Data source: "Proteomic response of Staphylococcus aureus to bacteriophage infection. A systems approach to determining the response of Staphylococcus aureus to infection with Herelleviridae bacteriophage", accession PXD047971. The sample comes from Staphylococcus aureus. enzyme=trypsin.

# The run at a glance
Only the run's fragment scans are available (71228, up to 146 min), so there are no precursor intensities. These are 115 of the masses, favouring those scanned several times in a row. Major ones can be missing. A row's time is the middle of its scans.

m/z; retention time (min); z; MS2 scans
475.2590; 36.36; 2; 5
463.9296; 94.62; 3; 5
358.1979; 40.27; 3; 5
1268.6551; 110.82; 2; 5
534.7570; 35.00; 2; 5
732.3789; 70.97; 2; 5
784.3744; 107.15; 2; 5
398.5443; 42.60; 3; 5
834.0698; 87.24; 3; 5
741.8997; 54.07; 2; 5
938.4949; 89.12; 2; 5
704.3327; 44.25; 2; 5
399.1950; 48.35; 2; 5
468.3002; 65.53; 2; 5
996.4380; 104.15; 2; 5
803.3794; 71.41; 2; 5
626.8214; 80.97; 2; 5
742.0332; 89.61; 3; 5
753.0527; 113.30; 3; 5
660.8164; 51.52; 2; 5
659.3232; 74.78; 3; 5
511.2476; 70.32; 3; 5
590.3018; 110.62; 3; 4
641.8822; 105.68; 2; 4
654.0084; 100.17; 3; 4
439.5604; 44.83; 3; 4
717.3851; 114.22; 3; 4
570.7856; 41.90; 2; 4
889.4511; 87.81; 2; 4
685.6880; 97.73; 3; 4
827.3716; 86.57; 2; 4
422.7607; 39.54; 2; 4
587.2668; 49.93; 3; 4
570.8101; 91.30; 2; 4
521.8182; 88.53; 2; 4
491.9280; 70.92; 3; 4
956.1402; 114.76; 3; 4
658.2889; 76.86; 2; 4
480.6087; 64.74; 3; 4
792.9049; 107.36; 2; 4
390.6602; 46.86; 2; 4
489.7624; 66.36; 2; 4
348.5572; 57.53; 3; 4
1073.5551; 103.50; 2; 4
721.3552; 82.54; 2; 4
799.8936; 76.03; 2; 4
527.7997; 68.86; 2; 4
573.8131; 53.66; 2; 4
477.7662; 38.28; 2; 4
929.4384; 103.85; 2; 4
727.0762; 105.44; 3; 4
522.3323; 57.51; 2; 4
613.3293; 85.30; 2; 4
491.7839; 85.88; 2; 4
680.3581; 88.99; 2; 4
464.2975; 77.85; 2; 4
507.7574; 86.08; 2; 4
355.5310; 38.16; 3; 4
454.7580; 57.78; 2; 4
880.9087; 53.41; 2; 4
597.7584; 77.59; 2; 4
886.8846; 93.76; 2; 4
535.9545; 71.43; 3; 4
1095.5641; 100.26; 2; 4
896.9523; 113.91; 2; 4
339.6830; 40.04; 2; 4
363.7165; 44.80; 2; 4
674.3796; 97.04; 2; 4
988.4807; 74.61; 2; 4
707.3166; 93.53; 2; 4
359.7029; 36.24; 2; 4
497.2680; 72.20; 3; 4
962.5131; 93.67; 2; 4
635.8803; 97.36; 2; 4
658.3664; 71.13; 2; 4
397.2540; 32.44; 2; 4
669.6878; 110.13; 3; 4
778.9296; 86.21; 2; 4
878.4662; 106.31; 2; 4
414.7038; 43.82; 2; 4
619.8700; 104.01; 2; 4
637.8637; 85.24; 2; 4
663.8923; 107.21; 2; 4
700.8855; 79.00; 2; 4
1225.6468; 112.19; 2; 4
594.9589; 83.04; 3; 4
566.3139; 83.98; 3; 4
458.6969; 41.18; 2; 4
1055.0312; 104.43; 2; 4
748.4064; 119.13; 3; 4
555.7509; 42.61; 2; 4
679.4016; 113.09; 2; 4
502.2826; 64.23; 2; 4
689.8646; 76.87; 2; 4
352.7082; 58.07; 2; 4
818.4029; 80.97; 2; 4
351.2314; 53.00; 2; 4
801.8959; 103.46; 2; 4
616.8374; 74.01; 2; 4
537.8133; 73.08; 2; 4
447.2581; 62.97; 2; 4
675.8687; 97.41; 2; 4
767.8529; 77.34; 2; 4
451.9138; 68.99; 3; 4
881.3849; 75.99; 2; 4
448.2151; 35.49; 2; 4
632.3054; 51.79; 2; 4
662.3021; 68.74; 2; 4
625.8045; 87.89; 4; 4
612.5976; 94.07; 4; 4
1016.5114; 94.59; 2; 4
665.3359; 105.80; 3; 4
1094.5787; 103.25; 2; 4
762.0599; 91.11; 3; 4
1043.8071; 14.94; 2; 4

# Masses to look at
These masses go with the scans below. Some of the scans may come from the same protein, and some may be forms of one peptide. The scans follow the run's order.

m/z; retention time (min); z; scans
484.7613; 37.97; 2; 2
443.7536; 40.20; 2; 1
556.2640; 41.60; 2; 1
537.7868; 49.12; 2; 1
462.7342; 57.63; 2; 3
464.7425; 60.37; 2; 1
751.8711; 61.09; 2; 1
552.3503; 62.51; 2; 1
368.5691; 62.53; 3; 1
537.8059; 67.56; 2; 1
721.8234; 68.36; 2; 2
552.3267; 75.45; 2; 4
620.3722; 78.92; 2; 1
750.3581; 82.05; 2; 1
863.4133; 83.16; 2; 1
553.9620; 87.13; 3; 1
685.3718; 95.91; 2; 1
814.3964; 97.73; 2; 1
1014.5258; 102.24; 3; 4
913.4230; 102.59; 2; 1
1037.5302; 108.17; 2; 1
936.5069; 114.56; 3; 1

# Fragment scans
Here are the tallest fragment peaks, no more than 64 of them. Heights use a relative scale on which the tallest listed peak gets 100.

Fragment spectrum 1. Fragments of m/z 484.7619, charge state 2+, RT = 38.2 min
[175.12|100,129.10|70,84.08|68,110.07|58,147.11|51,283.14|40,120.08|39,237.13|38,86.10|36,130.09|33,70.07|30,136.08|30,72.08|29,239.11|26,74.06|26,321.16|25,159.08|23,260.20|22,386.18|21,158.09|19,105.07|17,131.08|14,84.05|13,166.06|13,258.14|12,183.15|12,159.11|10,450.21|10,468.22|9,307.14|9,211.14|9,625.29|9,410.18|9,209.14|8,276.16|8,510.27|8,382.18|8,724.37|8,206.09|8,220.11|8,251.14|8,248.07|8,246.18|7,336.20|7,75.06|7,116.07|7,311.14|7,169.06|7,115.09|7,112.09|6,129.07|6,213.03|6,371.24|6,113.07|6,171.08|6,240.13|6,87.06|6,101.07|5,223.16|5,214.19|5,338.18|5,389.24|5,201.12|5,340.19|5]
Identified fragments: 147.11 y1, 260.20 y2, 159.08 b2, 410.18 b4, 129.10 y1-H2O, 130.09 y1-NH3, 340.19 y6-NH3++, 74.06 a1, 131.08 a2, 382.18 a4, 84.08 immonium K-NH3, 86.10 immonium L/I, 87.06 immonium N, 110.07 immonium H
Leading candidate: TGNHIADLK
Est. probability: 99%
Other contenders: none in contention
Source protein: Pyridine nucleotide-disulfide oxidoreductase (AS572_09940, A0AAP7YSK7)

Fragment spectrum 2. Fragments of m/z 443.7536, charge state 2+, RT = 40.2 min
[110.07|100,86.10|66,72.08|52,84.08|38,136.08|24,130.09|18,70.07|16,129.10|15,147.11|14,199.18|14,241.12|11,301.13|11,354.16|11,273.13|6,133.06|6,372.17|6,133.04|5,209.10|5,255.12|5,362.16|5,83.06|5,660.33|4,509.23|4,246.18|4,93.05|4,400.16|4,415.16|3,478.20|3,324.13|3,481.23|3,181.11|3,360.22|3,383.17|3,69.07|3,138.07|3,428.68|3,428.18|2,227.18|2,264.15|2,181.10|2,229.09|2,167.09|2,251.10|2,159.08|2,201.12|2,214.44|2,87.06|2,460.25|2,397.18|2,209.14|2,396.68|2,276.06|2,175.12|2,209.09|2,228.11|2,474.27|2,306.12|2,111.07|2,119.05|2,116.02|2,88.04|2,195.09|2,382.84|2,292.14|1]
Identified fragments: 147.11 y1, 246.18 y2, 360.22 y3, 474.27 y4, 660.33 y6, 227.18 b2, 129.10 y1-H2O, 130.09 y1-NH3, 199.18 a2, 415.16 int. ADNN, 72.08 immonium V, 84.08 immonium K-NH3, 86.10 immonium L/I, 87.06 immonium N, 88.04 immonium D
Leading candidate: ILADNNVK
Est. probability: 70%
Other contenders: another sequence or form 30%
Source protein: Mannitol-1-phosphate 5-dehydrogenase (mtlD, P63955), if the peptide is right

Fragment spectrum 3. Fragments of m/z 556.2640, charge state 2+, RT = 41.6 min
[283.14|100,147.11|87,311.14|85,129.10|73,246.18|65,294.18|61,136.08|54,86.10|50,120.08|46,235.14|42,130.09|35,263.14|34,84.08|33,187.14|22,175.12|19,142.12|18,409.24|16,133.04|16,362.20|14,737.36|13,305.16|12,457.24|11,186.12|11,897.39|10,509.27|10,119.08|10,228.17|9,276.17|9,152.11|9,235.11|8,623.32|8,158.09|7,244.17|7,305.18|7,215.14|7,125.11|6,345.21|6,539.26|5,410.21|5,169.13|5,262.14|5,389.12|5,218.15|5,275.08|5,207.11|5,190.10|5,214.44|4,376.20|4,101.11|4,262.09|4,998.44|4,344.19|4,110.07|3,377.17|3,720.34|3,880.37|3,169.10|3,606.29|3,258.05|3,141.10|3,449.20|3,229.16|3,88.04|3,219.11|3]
Identified fragments: 147.11 y1, 218.15 y2, 305.18 y3, 362.20 y4, 509.27 y5, 623.32 y6, 737.36 y7, 897.39 y8, 449.20 y8++, 998.44 y9, 215.14 b2, 129.10 y1-H2O, 130.09 y1-NH3, 344.19 y4-H2O, 606.29 y6-NH3, 720.34 y7-NH3, 880.37 y8-NH3, 187.14 a2, 389.12 int. C(+57.02)NN, 84.08 immonium K-NH3, 86.10 immonium L/I, 101.11 immonium K, 120.08 immonium F, 133.04 immonium C(cam)
Leading candidate: LTC(+57.02)NNFGSAK
Est. probability: 99%
Other contenders: none in contention
Source protein: Phage protein (M1K003_1230, A0A9P3DLZ3)

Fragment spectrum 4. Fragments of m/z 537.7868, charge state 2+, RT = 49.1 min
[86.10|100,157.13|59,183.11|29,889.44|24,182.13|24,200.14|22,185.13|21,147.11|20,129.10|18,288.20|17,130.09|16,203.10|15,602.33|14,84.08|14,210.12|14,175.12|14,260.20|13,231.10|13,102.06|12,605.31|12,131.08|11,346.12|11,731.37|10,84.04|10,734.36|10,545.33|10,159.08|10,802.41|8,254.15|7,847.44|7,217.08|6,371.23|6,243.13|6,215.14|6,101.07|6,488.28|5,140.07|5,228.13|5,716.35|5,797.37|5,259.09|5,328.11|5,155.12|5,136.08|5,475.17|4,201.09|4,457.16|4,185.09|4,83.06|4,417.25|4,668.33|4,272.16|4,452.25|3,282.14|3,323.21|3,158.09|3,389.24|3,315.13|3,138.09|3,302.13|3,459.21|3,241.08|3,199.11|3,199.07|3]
Identified fragments: 147.11 y1, 260.20 y2, 389.24 y3, 605.31 y5, 734.36 y6, 847.44 y7, 228.13 b2, 129.10 y1-H2O, 130.09 y1-NH3, 371.23 y3-H2O, 716.35 y6-H2O, 210.12 b2-H2O, 323.21 b3-H2O, 452.25 b4-H2O, 668.33 b6-H2O, 797.37 b7-H2O, 101.07 a1, 200.14 a2, 328.11 int. ESE-H2O, 346.12 int. ESE, 459.21 int. IESE, 475.17 int. ESEE, 84.04 immonium E-H2O, 84.08 immonium K-NH3, 86.10 immonium L/I, 102.06 immonium E
Leading candidate: QVIESEELK
Est. probability: 99%
Other contenders: none in contention
Source protein: UDP-N-acetylmuramoylalanine--D-glutamate ligase (murD, P0A091)

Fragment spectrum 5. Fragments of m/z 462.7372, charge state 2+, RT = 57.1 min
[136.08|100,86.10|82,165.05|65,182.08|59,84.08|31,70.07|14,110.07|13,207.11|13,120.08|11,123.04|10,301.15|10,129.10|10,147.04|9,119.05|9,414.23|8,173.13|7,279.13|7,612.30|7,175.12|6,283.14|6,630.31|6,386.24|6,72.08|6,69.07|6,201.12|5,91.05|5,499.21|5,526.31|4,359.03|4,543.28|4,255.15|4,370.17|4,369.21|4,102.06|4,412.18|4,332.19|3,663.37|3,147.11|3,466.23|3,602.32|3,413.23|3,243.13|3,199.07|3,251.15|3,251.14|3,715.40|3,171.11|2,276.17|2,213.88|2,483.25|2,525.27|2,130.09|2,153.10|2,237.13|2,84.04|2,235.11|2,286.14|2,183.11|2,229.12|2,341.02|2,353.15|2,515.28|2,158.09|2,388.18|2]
Identified fragments: 182.08 y1, 301.15 b3, 414.23 b4, 543.28 b5, 630.31 b6, 283.14 b3-H2O, 525.27 b5-H2O, 612.30 b6-H2O, 386.24 a4, 515.28 a5, 602.32 a6, 173.13 int. SI-CO, 183.11 int. SI-H2O, 201.12 int. SI, 229.12 int. DI, 243.13 int. IE, 286.14 int. GDI, 84.04 immonium E-H2O, 84.08 immonium K-NH3, 86.10 immonium L/I, 102.06 immonium E, 136.08 immonium Y
Leading candidate: KGDIESIY
Est. probability: 99%
Other contenders: none in contention
Source protein: Aquaporin family protein (G0Y27_10035, A0A6G4Q501)

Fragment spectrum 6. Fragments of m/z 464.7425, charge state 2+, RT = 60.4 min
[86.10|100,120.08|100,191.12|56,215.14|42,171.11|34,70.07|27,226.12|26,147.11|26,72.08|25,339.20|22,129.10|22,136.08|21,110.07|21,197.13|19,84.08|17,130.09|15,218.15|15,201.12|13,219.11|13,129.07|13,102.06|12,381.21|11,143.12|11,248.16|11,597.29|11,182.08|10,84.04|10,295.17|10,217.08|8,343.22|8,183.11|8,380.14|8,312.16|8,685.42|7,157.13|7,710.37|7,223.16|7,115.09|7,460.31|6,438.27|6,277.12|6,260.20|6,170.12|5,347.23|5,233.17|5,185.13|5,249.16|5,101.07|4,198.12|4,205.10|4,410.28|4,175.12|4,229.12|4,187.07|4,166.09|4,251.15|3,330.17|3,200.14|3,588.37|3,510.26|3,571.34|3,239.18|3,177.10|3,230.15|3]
Identified fragments: 147.11 y1, 218.15 y2, 381.21 y3, 510.26 y4, 597.29 y5, 710.37 y6, 219.11 b2, 129.10 y1-H2O, 130.09 y1-NH3, 200.14 y2-H2O, 201.12 y2-NH3, 191.12 a2, 217.08 int. SE, 312.16 int. LSE-H2O, 330.17 int. LSE, 380.14 int. SEY, 84.04 immonium E-H2O, 84.08 immonium K-NH3, 86.10 immonium L/I, 102.06 immonium E, 120.08 immonium F, 136.08 immonium Y
Leading candidate: AFLSEYAK
Est. probability: 99%
Other contenders: none in contention
Source protein: Mannitol-1-phosphate 5-dehydrogenase (mtlD, P63955)

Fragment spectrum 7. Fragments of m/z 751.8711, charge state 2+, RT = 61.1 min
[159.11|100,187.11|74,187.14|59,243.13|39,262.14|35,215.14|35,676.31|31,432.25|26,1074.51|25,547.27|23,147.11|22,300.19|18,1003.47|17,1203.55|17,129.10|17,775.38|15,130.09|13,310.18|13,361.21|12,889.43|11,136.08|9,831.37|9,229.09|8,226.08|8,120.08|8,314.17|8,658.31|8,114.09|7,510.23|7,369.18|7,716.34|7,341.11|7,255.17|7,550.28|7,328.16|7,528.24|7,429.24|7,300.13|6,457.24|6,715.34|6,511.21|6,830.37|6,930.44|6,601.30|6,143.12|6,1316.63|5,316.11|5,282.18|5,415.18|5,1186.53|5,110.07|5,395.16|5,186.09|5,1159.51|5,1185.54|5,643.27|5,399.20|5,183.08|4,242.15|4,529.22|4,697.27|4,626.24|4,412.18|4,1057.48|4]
Identified fragments: 147.11 y1, 262.14 y2, 361.21 y3, 432.25 y4, 547.27 y5, 676.31 y6, 775.38 y7, 889.43 y8, 1003.47 y9, 1074.51 y10, 1203.55 y11, 1316.63 y12, 187.11 b2, 300.19 b3, 429.24 b4, 129.10 y1-H2O, 130.09 y1-NH3, 658.31 y6-H2O, 1057.48 y10-NH3, 1185.54 y11-H2O, 1186.53 y11-NH3, 282.18 b3-H2O, 159.11 a2, 186.09 int. AN, 229.09 int. NN, 243.13 int. IE, 300.13 int. ANN, 314.17 int. IEA, 316.11 int. EDA, 328.16 int. NNV, 399.20 int. ANNV, 415.18 int. VEDA
Leading candidate: SVIEANNVEDAVDK
Est. probability: 99%
Other contenders: none in contention
Source protein: UDP-N-acetylmuramoylalanine--D-glutamate ligase (murD, P0A091)
Likely interfering peptide: TLQNDVDNGSFYK (2+), giving 215.14 b2, 310.18 y2, 457.24 y3, 601.30 y5, 715.34 y6, 830.37 y7

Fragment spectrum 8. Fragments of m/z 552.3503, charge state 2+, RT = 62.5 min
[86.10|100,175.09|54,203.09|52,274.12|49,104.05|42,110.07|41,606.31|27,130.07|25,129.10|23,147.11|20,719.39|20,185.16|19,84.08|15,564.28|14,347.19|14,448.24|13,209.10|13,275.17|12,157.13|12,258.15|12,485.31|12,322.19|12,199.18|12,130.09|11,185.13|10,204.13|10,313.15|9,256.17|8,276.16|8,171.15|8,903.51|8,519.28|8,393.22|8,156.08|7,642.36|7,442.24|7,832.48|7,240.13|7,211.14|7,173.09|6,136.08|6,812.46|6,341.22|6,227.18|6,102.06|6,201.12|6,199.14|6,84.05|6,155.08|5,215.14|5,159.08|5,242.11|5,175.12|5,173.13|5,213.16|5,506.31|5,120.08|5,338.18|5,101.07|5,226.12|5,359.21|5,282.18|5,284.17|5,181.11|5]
Identified fragments: 147.11 y1, 204.13 y2, 275.17 y3, 485.31 y5, 185.13 b2, 322.19 b3, 393.22 b4, 506.31 b5, 129.10 y1-H2O, 130.09 y1-NH3, 258.15 y3-NH3, 157.13 a2, 282.18 int. PIA, 84.08 immonium K-NH3, 86.10 immonium L/I, 110.07 immonium H
Leading candidate: IAHAILPIAGK
Est. probability: 99%
Other contenders: none in contention
Source protein: Aquaporin family protein (G0Y27_10035, A0A6G4Q501)

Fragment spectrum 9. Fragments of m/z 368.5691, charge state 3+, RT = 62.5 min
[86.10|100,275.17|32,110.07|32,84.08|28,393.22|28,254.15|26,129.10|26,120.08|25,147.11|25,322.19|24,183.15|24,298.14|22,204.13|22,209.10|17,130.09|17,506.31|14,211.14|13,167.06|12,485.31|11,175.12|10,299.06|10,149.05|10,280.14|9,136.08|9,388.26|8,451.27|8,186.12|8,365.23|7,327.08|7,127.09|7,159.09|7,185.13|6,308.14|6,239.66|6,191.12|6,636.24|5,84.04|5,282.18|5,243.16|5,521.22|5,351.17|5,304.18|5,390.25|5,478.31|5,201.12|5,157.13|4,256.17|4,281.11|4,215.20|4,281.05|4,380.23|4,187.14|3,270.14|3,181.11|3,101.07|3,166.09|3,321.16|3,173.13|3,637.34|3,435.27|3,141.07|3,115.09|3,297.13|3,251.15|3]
The same neutral mass as scan 8, at another charge and at about the same time. Recurring here: scan 8's b2, b3, b4, b5, y1, y2, y3 and y5.
Identified fragments: 147.11 y1, 204.13 y2, 275.17 y3, 388.26 y4, 485.31 y5, 243.16 y5++, 185.13 b2, 322.19 b3, 393.22 b4, 506.31 b5, 129.10 y1-H2O, 130.09 y1-NH3, 186.12 y2-H2O, 304.18 b3-H2O, 157.13 a2, 365.23 a4, 478.31 a5, 181.11 int. AH-CO, 183.15 int. LP-CO, 209.10 int. AH, 211.14 int. LP, 280.14 int. AHA, 282.18 int. PIA, 435.27 int. HAIL, 84.08 immonium K-NH3, 86.10 immonium L/I, 110.07 immonium H
Leading candidate: IAHAILPIAGK
Est. probability: 99%
Other contenders: none in contention
Source protein: Aquaporin family protein (G0Y27_10035, A0A6G4Q501)

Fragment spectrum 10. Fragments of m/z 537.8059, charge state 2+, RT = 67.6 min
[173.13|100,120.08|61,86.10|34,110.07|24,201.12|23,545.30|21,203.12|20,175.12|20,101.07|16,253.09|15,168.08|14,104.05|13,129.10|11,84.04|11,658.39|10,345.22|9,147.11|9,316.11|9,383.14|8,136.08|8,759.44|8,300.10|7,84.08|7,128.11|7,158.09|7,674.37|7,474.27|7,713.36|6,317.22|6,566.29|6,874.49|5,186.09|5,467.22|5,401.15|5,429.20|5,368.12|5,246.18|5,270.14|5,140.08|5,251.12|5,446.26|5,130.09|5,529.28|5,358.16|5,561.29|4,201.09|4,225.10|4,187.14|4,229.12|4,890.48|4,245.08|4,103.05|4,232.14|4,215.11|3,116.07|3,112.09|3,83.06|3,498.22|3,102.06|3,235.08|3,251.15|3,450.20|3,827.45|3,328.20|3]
Identified fragments: 147.11 y1, 246.18 y2, 317.22 y3, 446.26 y4, 561.29 y5, 674.37 y6, 874.49 y8, 201.12 b2, 129.10 y1-H2O, 130.09 y1-NH3, 270.14 b3-H2O, 173.13 a2, 316.11 int. DEA, 358.16 int. IDE, 429.20 int. IDEA, 84.04 immonium E-H2O, 84.08 immonium K-NH3, 86.10 immonium L/I, 102.06 immonium E
Leading candidate: TVSIIDEAVK
Est. probability: 98%
Other contenders: none in contention
Source protein: UDP-N-acetylmuramoylalanine--D-glutamate ligase (murD, P0A091)

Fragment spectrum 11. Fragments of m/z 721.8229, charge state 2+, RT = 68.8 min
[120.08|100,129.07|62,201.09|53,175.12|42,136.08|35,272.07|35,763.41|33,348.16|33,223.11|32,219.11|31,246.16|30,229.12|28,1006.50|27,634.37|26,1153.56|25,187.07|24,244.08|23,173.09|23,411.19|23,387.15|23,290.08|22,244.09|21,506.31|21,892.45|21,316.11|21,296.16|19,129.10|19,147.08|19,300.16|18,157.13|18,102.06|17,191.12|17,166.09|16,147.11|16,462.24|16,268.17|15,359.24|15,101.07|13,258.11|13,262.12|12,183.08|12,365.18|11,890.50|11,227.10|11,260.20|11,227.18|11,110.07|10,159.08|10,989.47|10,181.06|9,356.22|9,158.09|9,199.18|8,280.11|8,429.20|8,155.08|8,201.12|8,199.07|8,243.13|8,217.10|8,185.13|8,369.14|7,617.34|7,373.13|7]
Identified fragments: 175.12 y1, 246.16 y2, 359.24 y3, 506.31 y4, 634.37 y5, 763.41 y6, 892.45 y7, 1006.50 y8, 1153.56 y9, 290.08 b2, 158.09 y1-NH3, 617.34 y5-NH3, 989.47 y8-NH3, 272.07 b2-H2O, 102.06 a1, 369.14 int. EEQ-H2O, 373.13 int. NEE, 387.15 int. EEQ, 101.07 immonium Q, 120.08 immonium F
Leading candidate: EC(+57.02)FNEEQFIAR
Est. probability: 99%
Other contenders: none in contention
Source protein: DUF1027 domain-containing protein (GF572_08795, A0A6A8FZW1)

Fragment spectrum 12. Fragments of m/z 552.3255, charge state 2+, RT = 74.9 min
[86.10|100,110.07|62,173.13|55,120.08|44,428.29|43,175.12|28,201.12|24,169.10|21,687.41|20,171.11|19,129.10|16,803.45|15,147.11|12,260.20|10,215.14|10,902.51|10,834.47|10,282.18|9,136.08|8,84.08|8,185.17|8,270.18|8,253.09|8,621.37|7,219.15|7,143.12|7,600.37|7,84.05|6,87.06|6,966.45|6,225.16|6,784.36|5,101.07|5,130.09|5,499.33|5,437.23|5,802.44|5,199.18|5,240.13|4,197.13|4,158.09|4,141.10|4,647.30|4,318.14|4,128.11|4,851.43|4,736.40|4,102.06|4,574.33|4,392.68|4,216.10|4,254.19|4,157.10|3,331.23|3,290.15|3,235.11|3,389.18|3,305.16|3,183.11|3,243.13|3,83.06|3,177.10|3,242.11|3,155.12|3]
Identified fragments: 147.11 y1, 260.20 y2, 331.23 y3, 428.29 y4, 499.33 y5, 600.37 y6, 687.41 y7, 834.47 y8, 171.11 b2, 270.18 b3, 129.10 y1-H2O, 130.09 y1-NH3, 143.12 a2, 141.10 int. AP-CO, 157.10 int. GV, 169.10 int. AP, 235.11 int. FS, 240.13 int. APA, 282.18 int. PAI, 84.08 immonium K-NH3, 86.10 immonium L/I, 120.08 immonium F
Leading candidate: LGVFSTAPAIK
Est. probability: 99%
Other contenders: none in contention
Source protein: Aquaporin family protein (G0Y27_10035, A0A6G4Q501)

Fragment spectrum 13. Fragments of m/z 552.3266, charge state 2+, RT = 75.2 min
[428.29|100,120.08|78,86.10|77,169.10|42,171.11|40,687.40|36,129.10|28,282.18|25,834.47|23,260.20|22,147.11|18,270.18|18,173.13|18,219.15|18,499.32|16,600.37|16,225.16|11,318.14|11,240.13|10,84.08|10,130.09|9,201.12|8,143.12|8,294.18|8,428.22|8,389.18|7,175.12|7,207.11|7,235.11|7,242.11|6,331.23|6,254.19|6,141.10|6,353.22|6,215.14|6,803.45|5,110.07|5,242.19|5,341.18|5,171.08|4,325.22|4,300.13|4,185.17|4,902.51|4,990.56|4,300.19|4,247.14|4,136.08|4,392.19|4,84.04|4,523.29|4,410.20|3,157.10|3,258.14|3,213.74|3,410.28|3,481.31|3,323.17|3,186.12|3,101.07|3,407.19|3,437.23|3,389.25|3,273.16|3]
The same precursor as scan 12 and at about the same time. Recurring here: scan 12's y1, y2, y3, y4, y5, y6, y7 and y8.
Identified fragments: 147.11 y1, 260.20 y2, 331.23 y3, 428.29 y4, 499.32 y5, 600.37 y6, 687.40 y7, 834.47 y8, 990.56 y10, 171.11 b2, 270.18 b3, 129.10 y1-H2O, 130.09 y1-NH3, 410.28 y4-H2O, 143.12 a2, 242.19 a3, 141.10 int. AP-CO, 157.10 int. GV, 169.10 int. AP, 207.11 int. FS-CO, 219.15 int. VF-CO, 235.11 int. FS, 240.13 int. APA, 247.14 int. VF, 282.18 int. PAI, 341.18 int. TAPA, 353.22 int. APAI, 407.19 int. FSTA, 84.08 immonium K-NH3, 86.10 immonium L/I, 120.08 immonium F
Leading candidate: LGVFSTAPAIK
Est. probability: 99%
Other contenders: none in contention
Source protein: Aquaporin family protein (G0Y27_10035, A0A6G4Q501)

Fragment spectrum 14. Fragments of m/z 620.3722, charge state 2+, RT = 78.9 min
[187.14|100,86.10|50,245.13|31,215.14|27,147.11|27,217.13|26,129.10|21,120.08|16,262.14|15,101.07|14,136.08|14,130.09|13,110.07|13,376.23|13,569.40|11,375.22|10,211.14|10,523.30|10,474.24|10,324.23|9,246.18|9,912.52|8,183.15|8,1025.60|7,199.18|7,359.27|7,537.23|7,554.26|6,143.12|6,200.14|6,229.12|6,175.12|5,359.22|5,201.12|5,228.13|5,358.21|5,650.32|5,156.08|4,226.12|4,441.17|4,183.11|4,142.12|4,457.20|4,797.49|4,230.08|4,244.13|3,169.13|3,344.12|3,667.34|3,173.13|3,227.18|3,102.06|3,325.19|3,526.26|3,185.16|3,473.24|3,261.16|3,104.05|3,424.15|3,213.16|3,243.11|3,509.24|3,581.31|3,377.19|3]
Identified fragments: 147.11 y1, 246.18 y2, 359.27 y3, 569.40 y5, 797.49 y7, 912.52 y8, 1025.60 y9, 215.14 b2, 129.10 y1-H2O, 130.09 y1-NH3, 187.14 a2, 183.15 int. PI-CO, 185.16 int. IV-CO, 199.18 int. LL-CO, 201.12 int. LD-CO, 211.14 int. PI, 213.16 int. IV, 227.18 int. LL, 229.12 int. LD, 230.08 int. DN, 324.23 int. PII, 325.19 int. NPI, 344.12 int. DNN, 441.17 int. DNNP, 457.20 int. LDNN, 86.10 immonium L/I
Leading candidate: TLLDNNPIIVK
Est. probability: 99%
Other contenders: none in contention
Source protein: UDP-N-acetylmuramoylalanine--D-glutamate ligase (murD, P0A091)

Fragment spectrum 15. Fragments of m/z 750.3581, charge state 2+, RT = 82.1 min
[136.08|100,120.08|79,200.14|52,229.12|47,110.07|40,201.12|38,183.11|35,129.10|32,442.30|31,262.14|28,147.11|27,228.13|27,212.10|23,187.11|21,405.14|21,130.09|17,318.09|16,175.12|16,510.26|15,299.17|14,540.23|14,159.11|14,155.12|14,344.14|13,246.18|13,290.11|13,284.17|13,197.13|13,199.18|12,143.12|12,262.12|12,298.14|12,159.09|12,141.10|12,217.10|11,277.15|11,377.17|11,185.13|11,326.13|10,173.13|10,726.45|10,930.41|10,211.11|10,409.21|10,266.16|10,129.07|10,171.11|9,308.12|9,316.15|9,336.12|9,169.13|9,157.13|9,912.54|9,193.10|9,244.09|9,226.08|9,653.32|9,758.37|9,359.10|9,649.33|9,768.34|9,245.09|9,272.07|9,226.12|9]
Identified fragments: 147.11 y1, 262.14 y2, 377.17 y3, 540.23 y4, 653.32 y5, 768.34 y6, 262.12 b2, 129.10 y1-H2O, 130.09 y1-NH3, 245.09 b2-NH3, 344.14 int. DID, 120.08 immonium F, 136.08 immonium Y
Leading candidate: FNQLDIDLYDDK via the M+1 peak
Est. probability: 95%
Other contenders: none in contention
Source protein: Pyridine nucleotide-disulfide oxidoreductase (AS572_09940, A0AAP7YSK7)

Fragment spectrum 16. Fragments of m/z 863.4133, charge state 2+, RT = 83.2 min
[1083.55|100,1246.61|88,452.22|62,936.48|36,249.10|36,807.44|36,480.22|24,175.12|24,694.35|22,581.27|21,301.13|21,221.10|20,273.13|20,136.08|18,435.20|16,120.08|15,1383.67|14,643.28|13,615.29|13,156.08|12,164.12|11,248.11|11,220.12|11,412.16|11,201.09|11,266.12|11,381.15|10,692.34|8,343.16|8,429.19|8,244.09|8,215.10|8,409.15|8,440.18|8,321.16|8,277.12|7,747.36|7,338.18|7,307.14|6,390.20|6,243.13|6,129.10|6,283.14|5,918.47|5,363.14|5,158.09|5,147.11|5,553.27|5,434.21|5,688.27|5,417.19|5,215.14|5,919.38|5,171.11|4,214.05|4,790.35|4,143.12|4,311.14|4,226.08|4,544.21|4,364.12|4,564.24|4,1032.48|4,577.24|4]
Identified fragments: 175.12 y1, 338.18 y2, 452.22 y3, 581.27 y4, 694.35 y5, 807.44 y6, 936.48 y7, 1083.55 y8, 1246.61 y9, 1383.67 y10, 692.34 y10++, 215.10 b2, 343.16 b3, 480.22 b4, 643.28 b5, 790.35 b6, 1032.48 b8, 158.09 y1-NH3, 321.16 y2-NH3, 434.21 y3-H2O, 435.20 y3-NH3, 564.24 y4-NH3, 918.47 y7-H2O, 747.36 y11-H2O++, 615.29 a5, 215.14 int. EL-CO, 243.13 int. EL, 244.09 int. DQ, 266.12 int. QH, 273.13 int. HY-CO, 277.12 int. FE, 283.14 int. YF-CO, 301.13 int. HY, 311.14 int. YF, 381.15 int. DQH, 390.20 int. FEL, 429.19 int. QHY, 440.18 int. YFE, 544.21 int. DQHY, 553.27 int. YFEL, 577.24 int. HYFE, 120.08 immonium F, 136.08 immonium Y
Leading candidate: VDQHYFELIENYR
Est. probability: 99%
Other contenders: none in contention
Source protein: DUF1027 domain-containing protein (GF572_08795, A0A6A8FZW1)

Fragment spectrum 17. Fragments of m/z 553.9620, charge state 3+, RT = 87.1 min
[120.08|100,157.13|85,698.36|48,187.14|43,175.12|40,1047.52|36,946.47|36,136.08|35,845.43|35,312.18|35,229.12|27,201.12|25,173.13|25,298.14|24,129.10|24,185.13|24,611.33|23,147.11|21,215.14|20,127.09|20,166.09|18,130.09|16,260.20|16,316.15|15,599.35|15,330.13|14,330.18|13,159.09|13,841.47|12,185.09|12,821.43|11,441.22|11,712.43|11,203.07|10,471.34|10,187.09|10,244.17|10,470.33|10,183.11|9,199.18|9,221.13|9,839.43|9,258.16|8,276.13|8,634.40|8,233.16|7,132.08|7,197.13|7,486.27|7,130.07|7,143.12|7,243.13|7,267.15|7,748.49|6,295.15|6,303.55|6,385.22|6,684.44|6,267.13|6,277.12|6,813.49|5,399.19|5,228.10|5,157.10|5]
Identified fragments: 175.12 y1, 312.18 y2, 441.22 y3, 611.33 y5, 698.36 y6, 845.43 y7, 946.47 y8, 1047.52 y9, 185.13 b2, 295.15 y2-NH3, 157.13 a2, 173.13 int. SL-CO, 183.11 int. SL-H2O, 187.14 int. LT-CO, 197.13 int. LT-H2O, 201.12 int. SL, 203.07 int. DS, 215.14 int. LT, 229.12 int. ID, 243.13 int. IE, 298.14 int. IDS-H2O, 316.15 int. IDS, 120.08 immonium F
Leading candidate: AIIDSLTTFSGIEHR
Est. probability: 99%
Other contenders: none in contention
Source protein: UDP-N-acetylmuramoylalanine--D-glutamate ligase (murD, P0A091)

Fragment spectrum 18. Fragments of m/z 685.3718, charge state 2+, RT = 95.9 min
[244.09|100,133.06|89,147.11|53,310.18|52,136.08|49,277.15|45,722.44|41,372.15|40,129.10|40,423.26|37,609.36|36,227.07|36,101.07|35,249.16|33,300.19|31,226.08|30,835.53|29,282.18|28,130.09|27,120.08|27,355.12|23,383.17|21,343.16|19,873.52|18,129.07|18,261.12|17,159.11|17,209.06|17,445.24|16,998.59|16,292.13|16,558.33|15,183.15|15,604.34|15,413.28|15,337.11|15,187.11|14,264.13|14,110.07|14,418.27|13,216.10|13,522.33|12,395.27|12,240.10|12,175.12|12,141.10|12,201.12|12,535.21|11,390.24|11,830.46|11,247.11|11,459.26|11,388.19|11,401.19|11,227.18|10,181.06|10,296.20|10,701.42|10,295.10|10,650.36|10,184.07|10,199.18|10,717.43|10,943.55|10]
Identified fragments: 147.11 y1, 310.18 y2, 423.26 y3, 522.33 y4, 609.36 y5, 722.44 y6, 835.53 y7, 418.27 y7++, 998.59 y8, 244.09 b2, 372.15 b3, 535.21 b4, 129.10 y1-H2O, 130.09 y1-NH3, 226.08 b2-H2O, 227.07 b2-NH3, 355.12 b3-NH3, 216.10 a2, 159.11 int. SV-CO, 187.11 int. SV, 199.18 int. IL-CO, 201.12 int. LS, 227.18 int. IL, 249.16 int. YI-CO, 264.13 int. QY-CO, 277.15 int. YI, 282.18 int. LSV-H2O, 292.13 int. QY, 300.19 int. LSV, 390.24 int. YIL, 413.28 int. ILSV, 101.07 immonium Q, 136.08 immonium Y
Leading candidate: DQQYILSVLYK
Est. probability: 99%
Other contenders: none in contention
Source protein: Phage protein (M1K003_1230, A0A9P3DLZ3)

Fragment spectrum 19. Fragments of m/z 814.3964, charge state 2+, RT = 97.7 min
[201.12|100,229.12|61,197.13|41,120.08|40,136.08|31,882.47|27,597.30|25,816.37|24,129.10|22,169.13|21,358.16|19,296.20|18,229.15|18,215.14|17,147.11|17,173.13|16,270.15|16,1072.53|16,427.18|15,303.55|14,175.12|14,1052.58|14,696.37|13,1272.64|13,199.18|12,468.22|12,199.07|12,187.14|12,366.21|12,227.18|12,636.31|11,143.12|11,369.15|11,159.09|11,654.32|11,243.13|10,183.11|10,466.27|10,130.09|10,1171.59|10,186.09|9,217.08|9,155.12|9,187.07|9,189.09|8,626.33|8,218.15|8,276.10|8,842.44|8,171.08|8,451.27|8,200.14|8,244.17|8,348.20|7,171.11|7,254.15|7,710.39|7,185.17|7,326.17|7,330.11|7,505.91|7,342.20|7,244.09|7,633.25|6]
Identified fragments: 229.15 y2, 366.21 y3, 597.30 y6, 696.37 y7, 882.47 y9, 1052.58 y11, 229.12 b2, 358.16 b3, 633.25 b6, 348.20 y3-H2O, 427.18 b4-H2O, 201.12 a2, 276.10 int. SMG, 369.15 int. SGSH
Leading candidate: DLESMGISVVSGSHPL
Est. probability: 90%
Other contenders: none in contention
Source protein: UDP-N-acetylmuramoylalanine--D-glutamate ligase (murD, P0A091)

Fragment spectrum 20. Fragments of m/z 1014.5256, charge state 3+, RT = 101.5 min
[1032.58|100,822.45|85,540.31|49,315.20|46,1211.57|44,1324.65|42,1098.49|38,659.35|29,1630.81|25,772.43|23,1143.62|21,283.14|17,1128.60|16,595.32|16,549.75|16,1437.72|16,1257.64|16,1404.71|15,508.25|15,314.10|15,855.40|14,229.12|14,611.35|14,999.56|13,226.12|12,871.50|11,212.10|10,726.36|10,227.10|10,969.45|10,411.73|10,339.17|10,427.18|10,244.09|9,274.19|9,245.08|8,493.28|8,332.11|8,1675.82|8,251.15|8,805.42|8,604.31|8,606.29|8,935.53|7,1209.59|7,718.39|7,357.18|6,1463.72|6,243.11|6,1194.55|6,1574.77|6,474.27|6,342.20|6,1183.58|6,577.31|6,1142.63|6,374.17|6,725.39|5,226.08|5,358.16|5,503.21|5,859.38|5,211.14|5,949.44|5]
Identified fragments: 1257.64 y22++, 357.18 b3, 339.17 b3-H2O
Leading candidate: ELNGLKDSHHLMTHGEGRDILEGNVIR via the M+1 peak
Est. probability: 25%
Other contenders: TLYFSTQQ(+0.98)EVDGIYIKDGFIVYKGVR via the M+1 peak 10%; TLYFSTQ(+0.98)QEVDGIYIKDGFIVYKGVR via the M+1 peak 10%; another sequence or form 55%

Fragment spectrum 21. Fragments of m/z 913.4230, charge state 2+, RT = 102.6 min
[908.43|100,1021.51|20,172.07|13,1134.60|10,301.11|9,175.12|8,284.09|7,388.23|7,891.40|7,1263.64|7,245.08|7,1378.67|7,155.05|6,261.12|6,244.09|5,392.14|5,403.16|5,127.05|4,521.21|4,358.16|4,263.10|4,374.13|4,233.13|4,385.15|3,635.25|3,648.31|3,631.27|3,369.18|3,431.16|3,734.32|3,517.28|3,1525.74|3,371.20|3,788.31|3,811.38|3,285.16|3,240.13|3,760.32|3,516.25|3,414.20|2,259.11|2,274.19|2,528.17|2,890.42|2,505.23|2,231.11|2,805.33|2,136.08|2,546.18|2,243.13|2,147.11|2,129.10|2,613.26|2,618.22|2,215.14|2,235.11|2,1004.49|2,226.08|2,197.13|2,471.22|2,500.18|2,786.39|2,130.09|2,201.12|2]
Identified fragments: 175.12 y1, 274.19 y2, 388.23 y3, 517.28 y4, 648.31 y5, 811.38 y6, 908.43 y7, 1021.51 y8, 1134.60 y9, 1263.64 y10, 1378.67 y11, 1525.74 y12, 172.07 b2, 301.11 b3, 805.33 b7, 371.20 y3-NH3, 890.42 y7-H2O, 891.40 y7-NH3, 1004.49 y8-NH3, 155.05 b2-NH3, 284.09 b3-NH3, 431.16 b4-NH3, 546.18 b5-NH3, 788.31 b7-NH3, 215.14 int. EL-CO, 226.08 int. NE-H2O, 233.13 int. PY-CO, 235.11 int. FD-CO, 243.13 int. EL, 244.09 int. NE, 245.08 int. DE, 261.12 int. PY, 263.10 int. FD, 358.16 int. DEL, 505.23 int. FDEL, 521.21 int. PYME, 635.25 int. PYMEN, 734.32 int. PYMENV, 136.08 immonium Y
Leading candidate: GNEFDELIPYMENVR
Est. probability: 99%
Other contenders: none in contention
Source protein: UDP-N-acetylmuramoylalanine--D-glutamate ligase (murD, P0A091)

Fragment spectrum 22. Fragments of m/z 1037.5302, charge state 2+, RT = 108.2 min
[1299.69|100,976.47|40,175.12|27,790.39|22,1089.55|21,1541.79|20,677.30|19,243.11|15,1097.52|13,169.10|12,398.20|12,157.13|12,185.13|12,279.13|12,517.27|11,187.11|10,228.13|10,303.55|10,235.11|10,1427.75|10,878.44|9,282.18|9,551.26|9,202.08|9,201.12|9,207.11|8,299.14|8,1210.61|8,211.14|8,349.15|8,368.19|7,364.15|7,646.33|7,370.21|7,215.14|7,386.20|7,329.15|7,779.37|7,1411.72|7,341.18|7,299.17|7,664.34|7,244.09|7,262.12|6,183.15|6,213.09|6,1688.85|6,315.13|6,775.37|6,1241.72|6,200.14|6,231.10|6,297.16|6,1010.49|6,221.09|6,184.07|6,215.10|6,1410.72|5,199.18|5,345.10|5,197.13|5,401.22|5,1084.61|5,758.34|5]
Identified fragments: 175.12 y1, 517.27 y5, 677.30 y6, 790.39 y7, 976.47 y8, 1089.55 y9, 1299.69 y11, 1427.75 y12, 1541.79 y13, 1688.85 y14, 185.13 b2, 299.17 b3, 386.20 b4, 775.37 b7, 1410.72 y12-NH3, 368.19 b4-H2O, 758.34 b7-NH3, 157.13 a2, 183.15 int. PI-CO, 184.07 int. NS-H2O, 200.14 int. LN-CO, 202.08 int. NS, 207.11 int. SF-CO, 211.14 int. PI, 228.13 int. LN, 235.11 int. SF, 243.11 int. NQ, 262.12 int. FN, 349.15 int. NSF, 1411.72 y12-NH3 13C
Leading candidate: ALNSFNQPIIWLC(+57.02)GGLDR
Est. probability: 99%
Other contenders: none in contention
Source protein: UDP-N-acetylmuramoylalanine--D-glutamate ligase (murD, P0A091)

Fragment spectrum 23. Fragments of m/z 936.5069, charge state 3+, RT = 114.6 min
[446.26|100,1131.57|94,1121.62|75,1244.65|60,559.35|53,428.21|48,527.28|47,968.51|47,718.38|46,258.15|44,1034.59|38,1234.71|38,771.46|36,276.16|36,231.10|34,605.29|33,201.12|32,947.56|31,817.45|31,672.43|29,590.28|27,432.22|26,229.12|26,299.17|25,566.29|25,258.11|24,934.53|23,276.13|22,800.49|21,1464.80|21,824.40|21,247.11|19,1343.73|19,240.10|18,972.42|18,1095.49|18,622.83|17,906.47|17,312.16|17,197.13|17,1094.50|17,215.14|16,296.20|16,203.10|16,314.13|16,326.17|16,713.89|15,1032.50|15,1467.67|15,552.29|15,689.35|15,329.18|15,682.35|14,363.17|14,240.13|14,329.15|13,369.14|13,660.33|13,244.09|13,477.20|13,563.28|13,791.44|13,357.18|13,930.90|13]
Identified fragments: 276.16 y2, 446.26 y4, 559.35 y5, 672.43 y6, 800.49 y7, 947.56 y8, 1034.59 y9, 1121.62 y10, 1234.71 y11, 1464.80 y13, 299.17 b3, 428.21 b4, 527.28 b5, 968.51 b9, 1131.57 b10, 566.29 b10++, 1244.65 b11, 622.83 b11++, 1343.73 b12, 258.15 y2-H2O, 713.89 b13-H2O++, 201.12 int. VT, 203.10 int. TE-CO, 229.12 int. EV, 231.10 int. TE, 240.10 int. QE-H2O, 258.11 int. QE, 276.13 int. FQ, 314.13 int. PTD, 329.15 int. AQE, 357.18 int. QEV, 363.17 int. SFQ, 477.20 int. PTDY, 590.28 int. PTDYL, 689.35 int. PTDYLV
Leading candidate: VAQEVKPTDYLVTELSSFQLLGIEK
Est. probability: 99%
Other contenders: none in contention
Source protein: UDP-N-acetylmuramoylalanine--D-glutamate ligase (murD, P0A091)

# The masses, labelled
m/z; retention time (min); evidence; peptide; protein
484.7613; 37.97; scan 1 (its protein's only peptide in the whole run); TGNHIADLK; Pyridine nucleotide-disulfide oxidoreductase (A0AAP7YSK7) (rests on one peptide)
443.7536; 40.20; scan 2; ILADNNVK (uncertain); mtlD, if the peptide is right
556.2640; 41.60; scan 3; LTC(+57.02)NNFGSAK; Phage protein (A0A9P3DLZ3)
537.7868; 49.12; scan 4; QVIESEELK; murD
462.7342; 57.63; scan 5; KGDIESIY; Aquaporin family protein (A0A6G4Q501)
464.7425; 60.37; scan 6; AFLSEYAK; mtlD
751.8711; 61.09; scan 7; SVIEANNVEDAVDK; murD
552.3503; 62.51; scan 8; IAHAILPIAGK; Aquaporin family protein (A0A6G4Q501)
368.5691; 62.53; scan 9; IAHAILPIAGK; Aquaporin family protein (A0A6G4Q501)
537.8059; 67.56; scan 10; TVSIIDEAVK; murD
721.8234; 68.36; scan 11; EC(+57.02)FNEEQFIAR; DUF1027 domain-containing protein (A0A6A8FZW1)
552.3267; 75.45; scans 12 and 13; LGVFSTAPAIK; Aquaporin family protein (A0A6G4Q501)
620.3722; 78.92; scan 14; TLLDNNPIIVK; murD
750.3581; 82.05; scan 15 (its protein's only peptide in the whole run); FNQLDIDLYDDK via the M+1 peak; Pyridine nucleotide-disulfide oxidoreductase (A0AAP7YSK7) (rests on one peptide)
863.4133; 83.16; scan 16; VDQHYFELIENYR; DUF1027 domain-containing protein (A0A6A8FZW1)
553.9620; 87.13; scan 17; AIIDSLTTFSGIEHR; murD
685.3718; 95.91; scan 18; DQQYILSVLYK; Phage protein (A0A9P3DLZ3)
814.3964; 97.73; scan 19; DLESMGISVVSGSHPL; murD
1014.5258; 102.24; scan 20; ELNGLKDSHHLMTHGEGRDILEGNVIR via the M+1 peak (only a guess); -
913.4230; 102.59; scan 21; GNEFDELIPYMENVR; murD
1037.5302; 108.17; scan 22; ALNSFNQPIIWLC(+57.02)GGLDR; murD
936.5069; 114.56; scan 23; VAQEVKPTDYLVTELSSFQLLGIEK; murD

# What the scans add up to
- Scans 1 and 15: 2 peptides of Pyridine nucleotide-disulfide oxidoreductase (AS572_09940, A0AAP7YSK7). These scans cover residues 25-36 and 286-294 of its 500 residues.
- Scans 3 and 18: 2 peptides of Phage protein (M1K003_1230, A0A9P3DLZ3). These scans cover residues 14-24 and 37-46 of its 121 residues.
- Scans 4, 7, 10, 14, 17, 19, 21, 22 and 23: 9 peptides of UDP-N-acetylmuramoylalanine--D-glutamate ligase (murD, P0A091). These scans cover residues 51-77, 84-93, 153-177, 227-235, 297-311, 338-370 and 392-405 of its 449 residues.
- Scans 5, 8, 9, 12 and 13: 3 peptides of Aquaporin family protein (G0Y27_10035, A0A6G4Q501). These scans cover residues 118-128, 194-204 and 265-272 of its 272 residues.
- Scans 11 and 16: 2 peptides of DUF1027 domain-containing protein (GF572_08795, A0A6A8FZW1). These scans cover residues 4-27 of its 127 residues.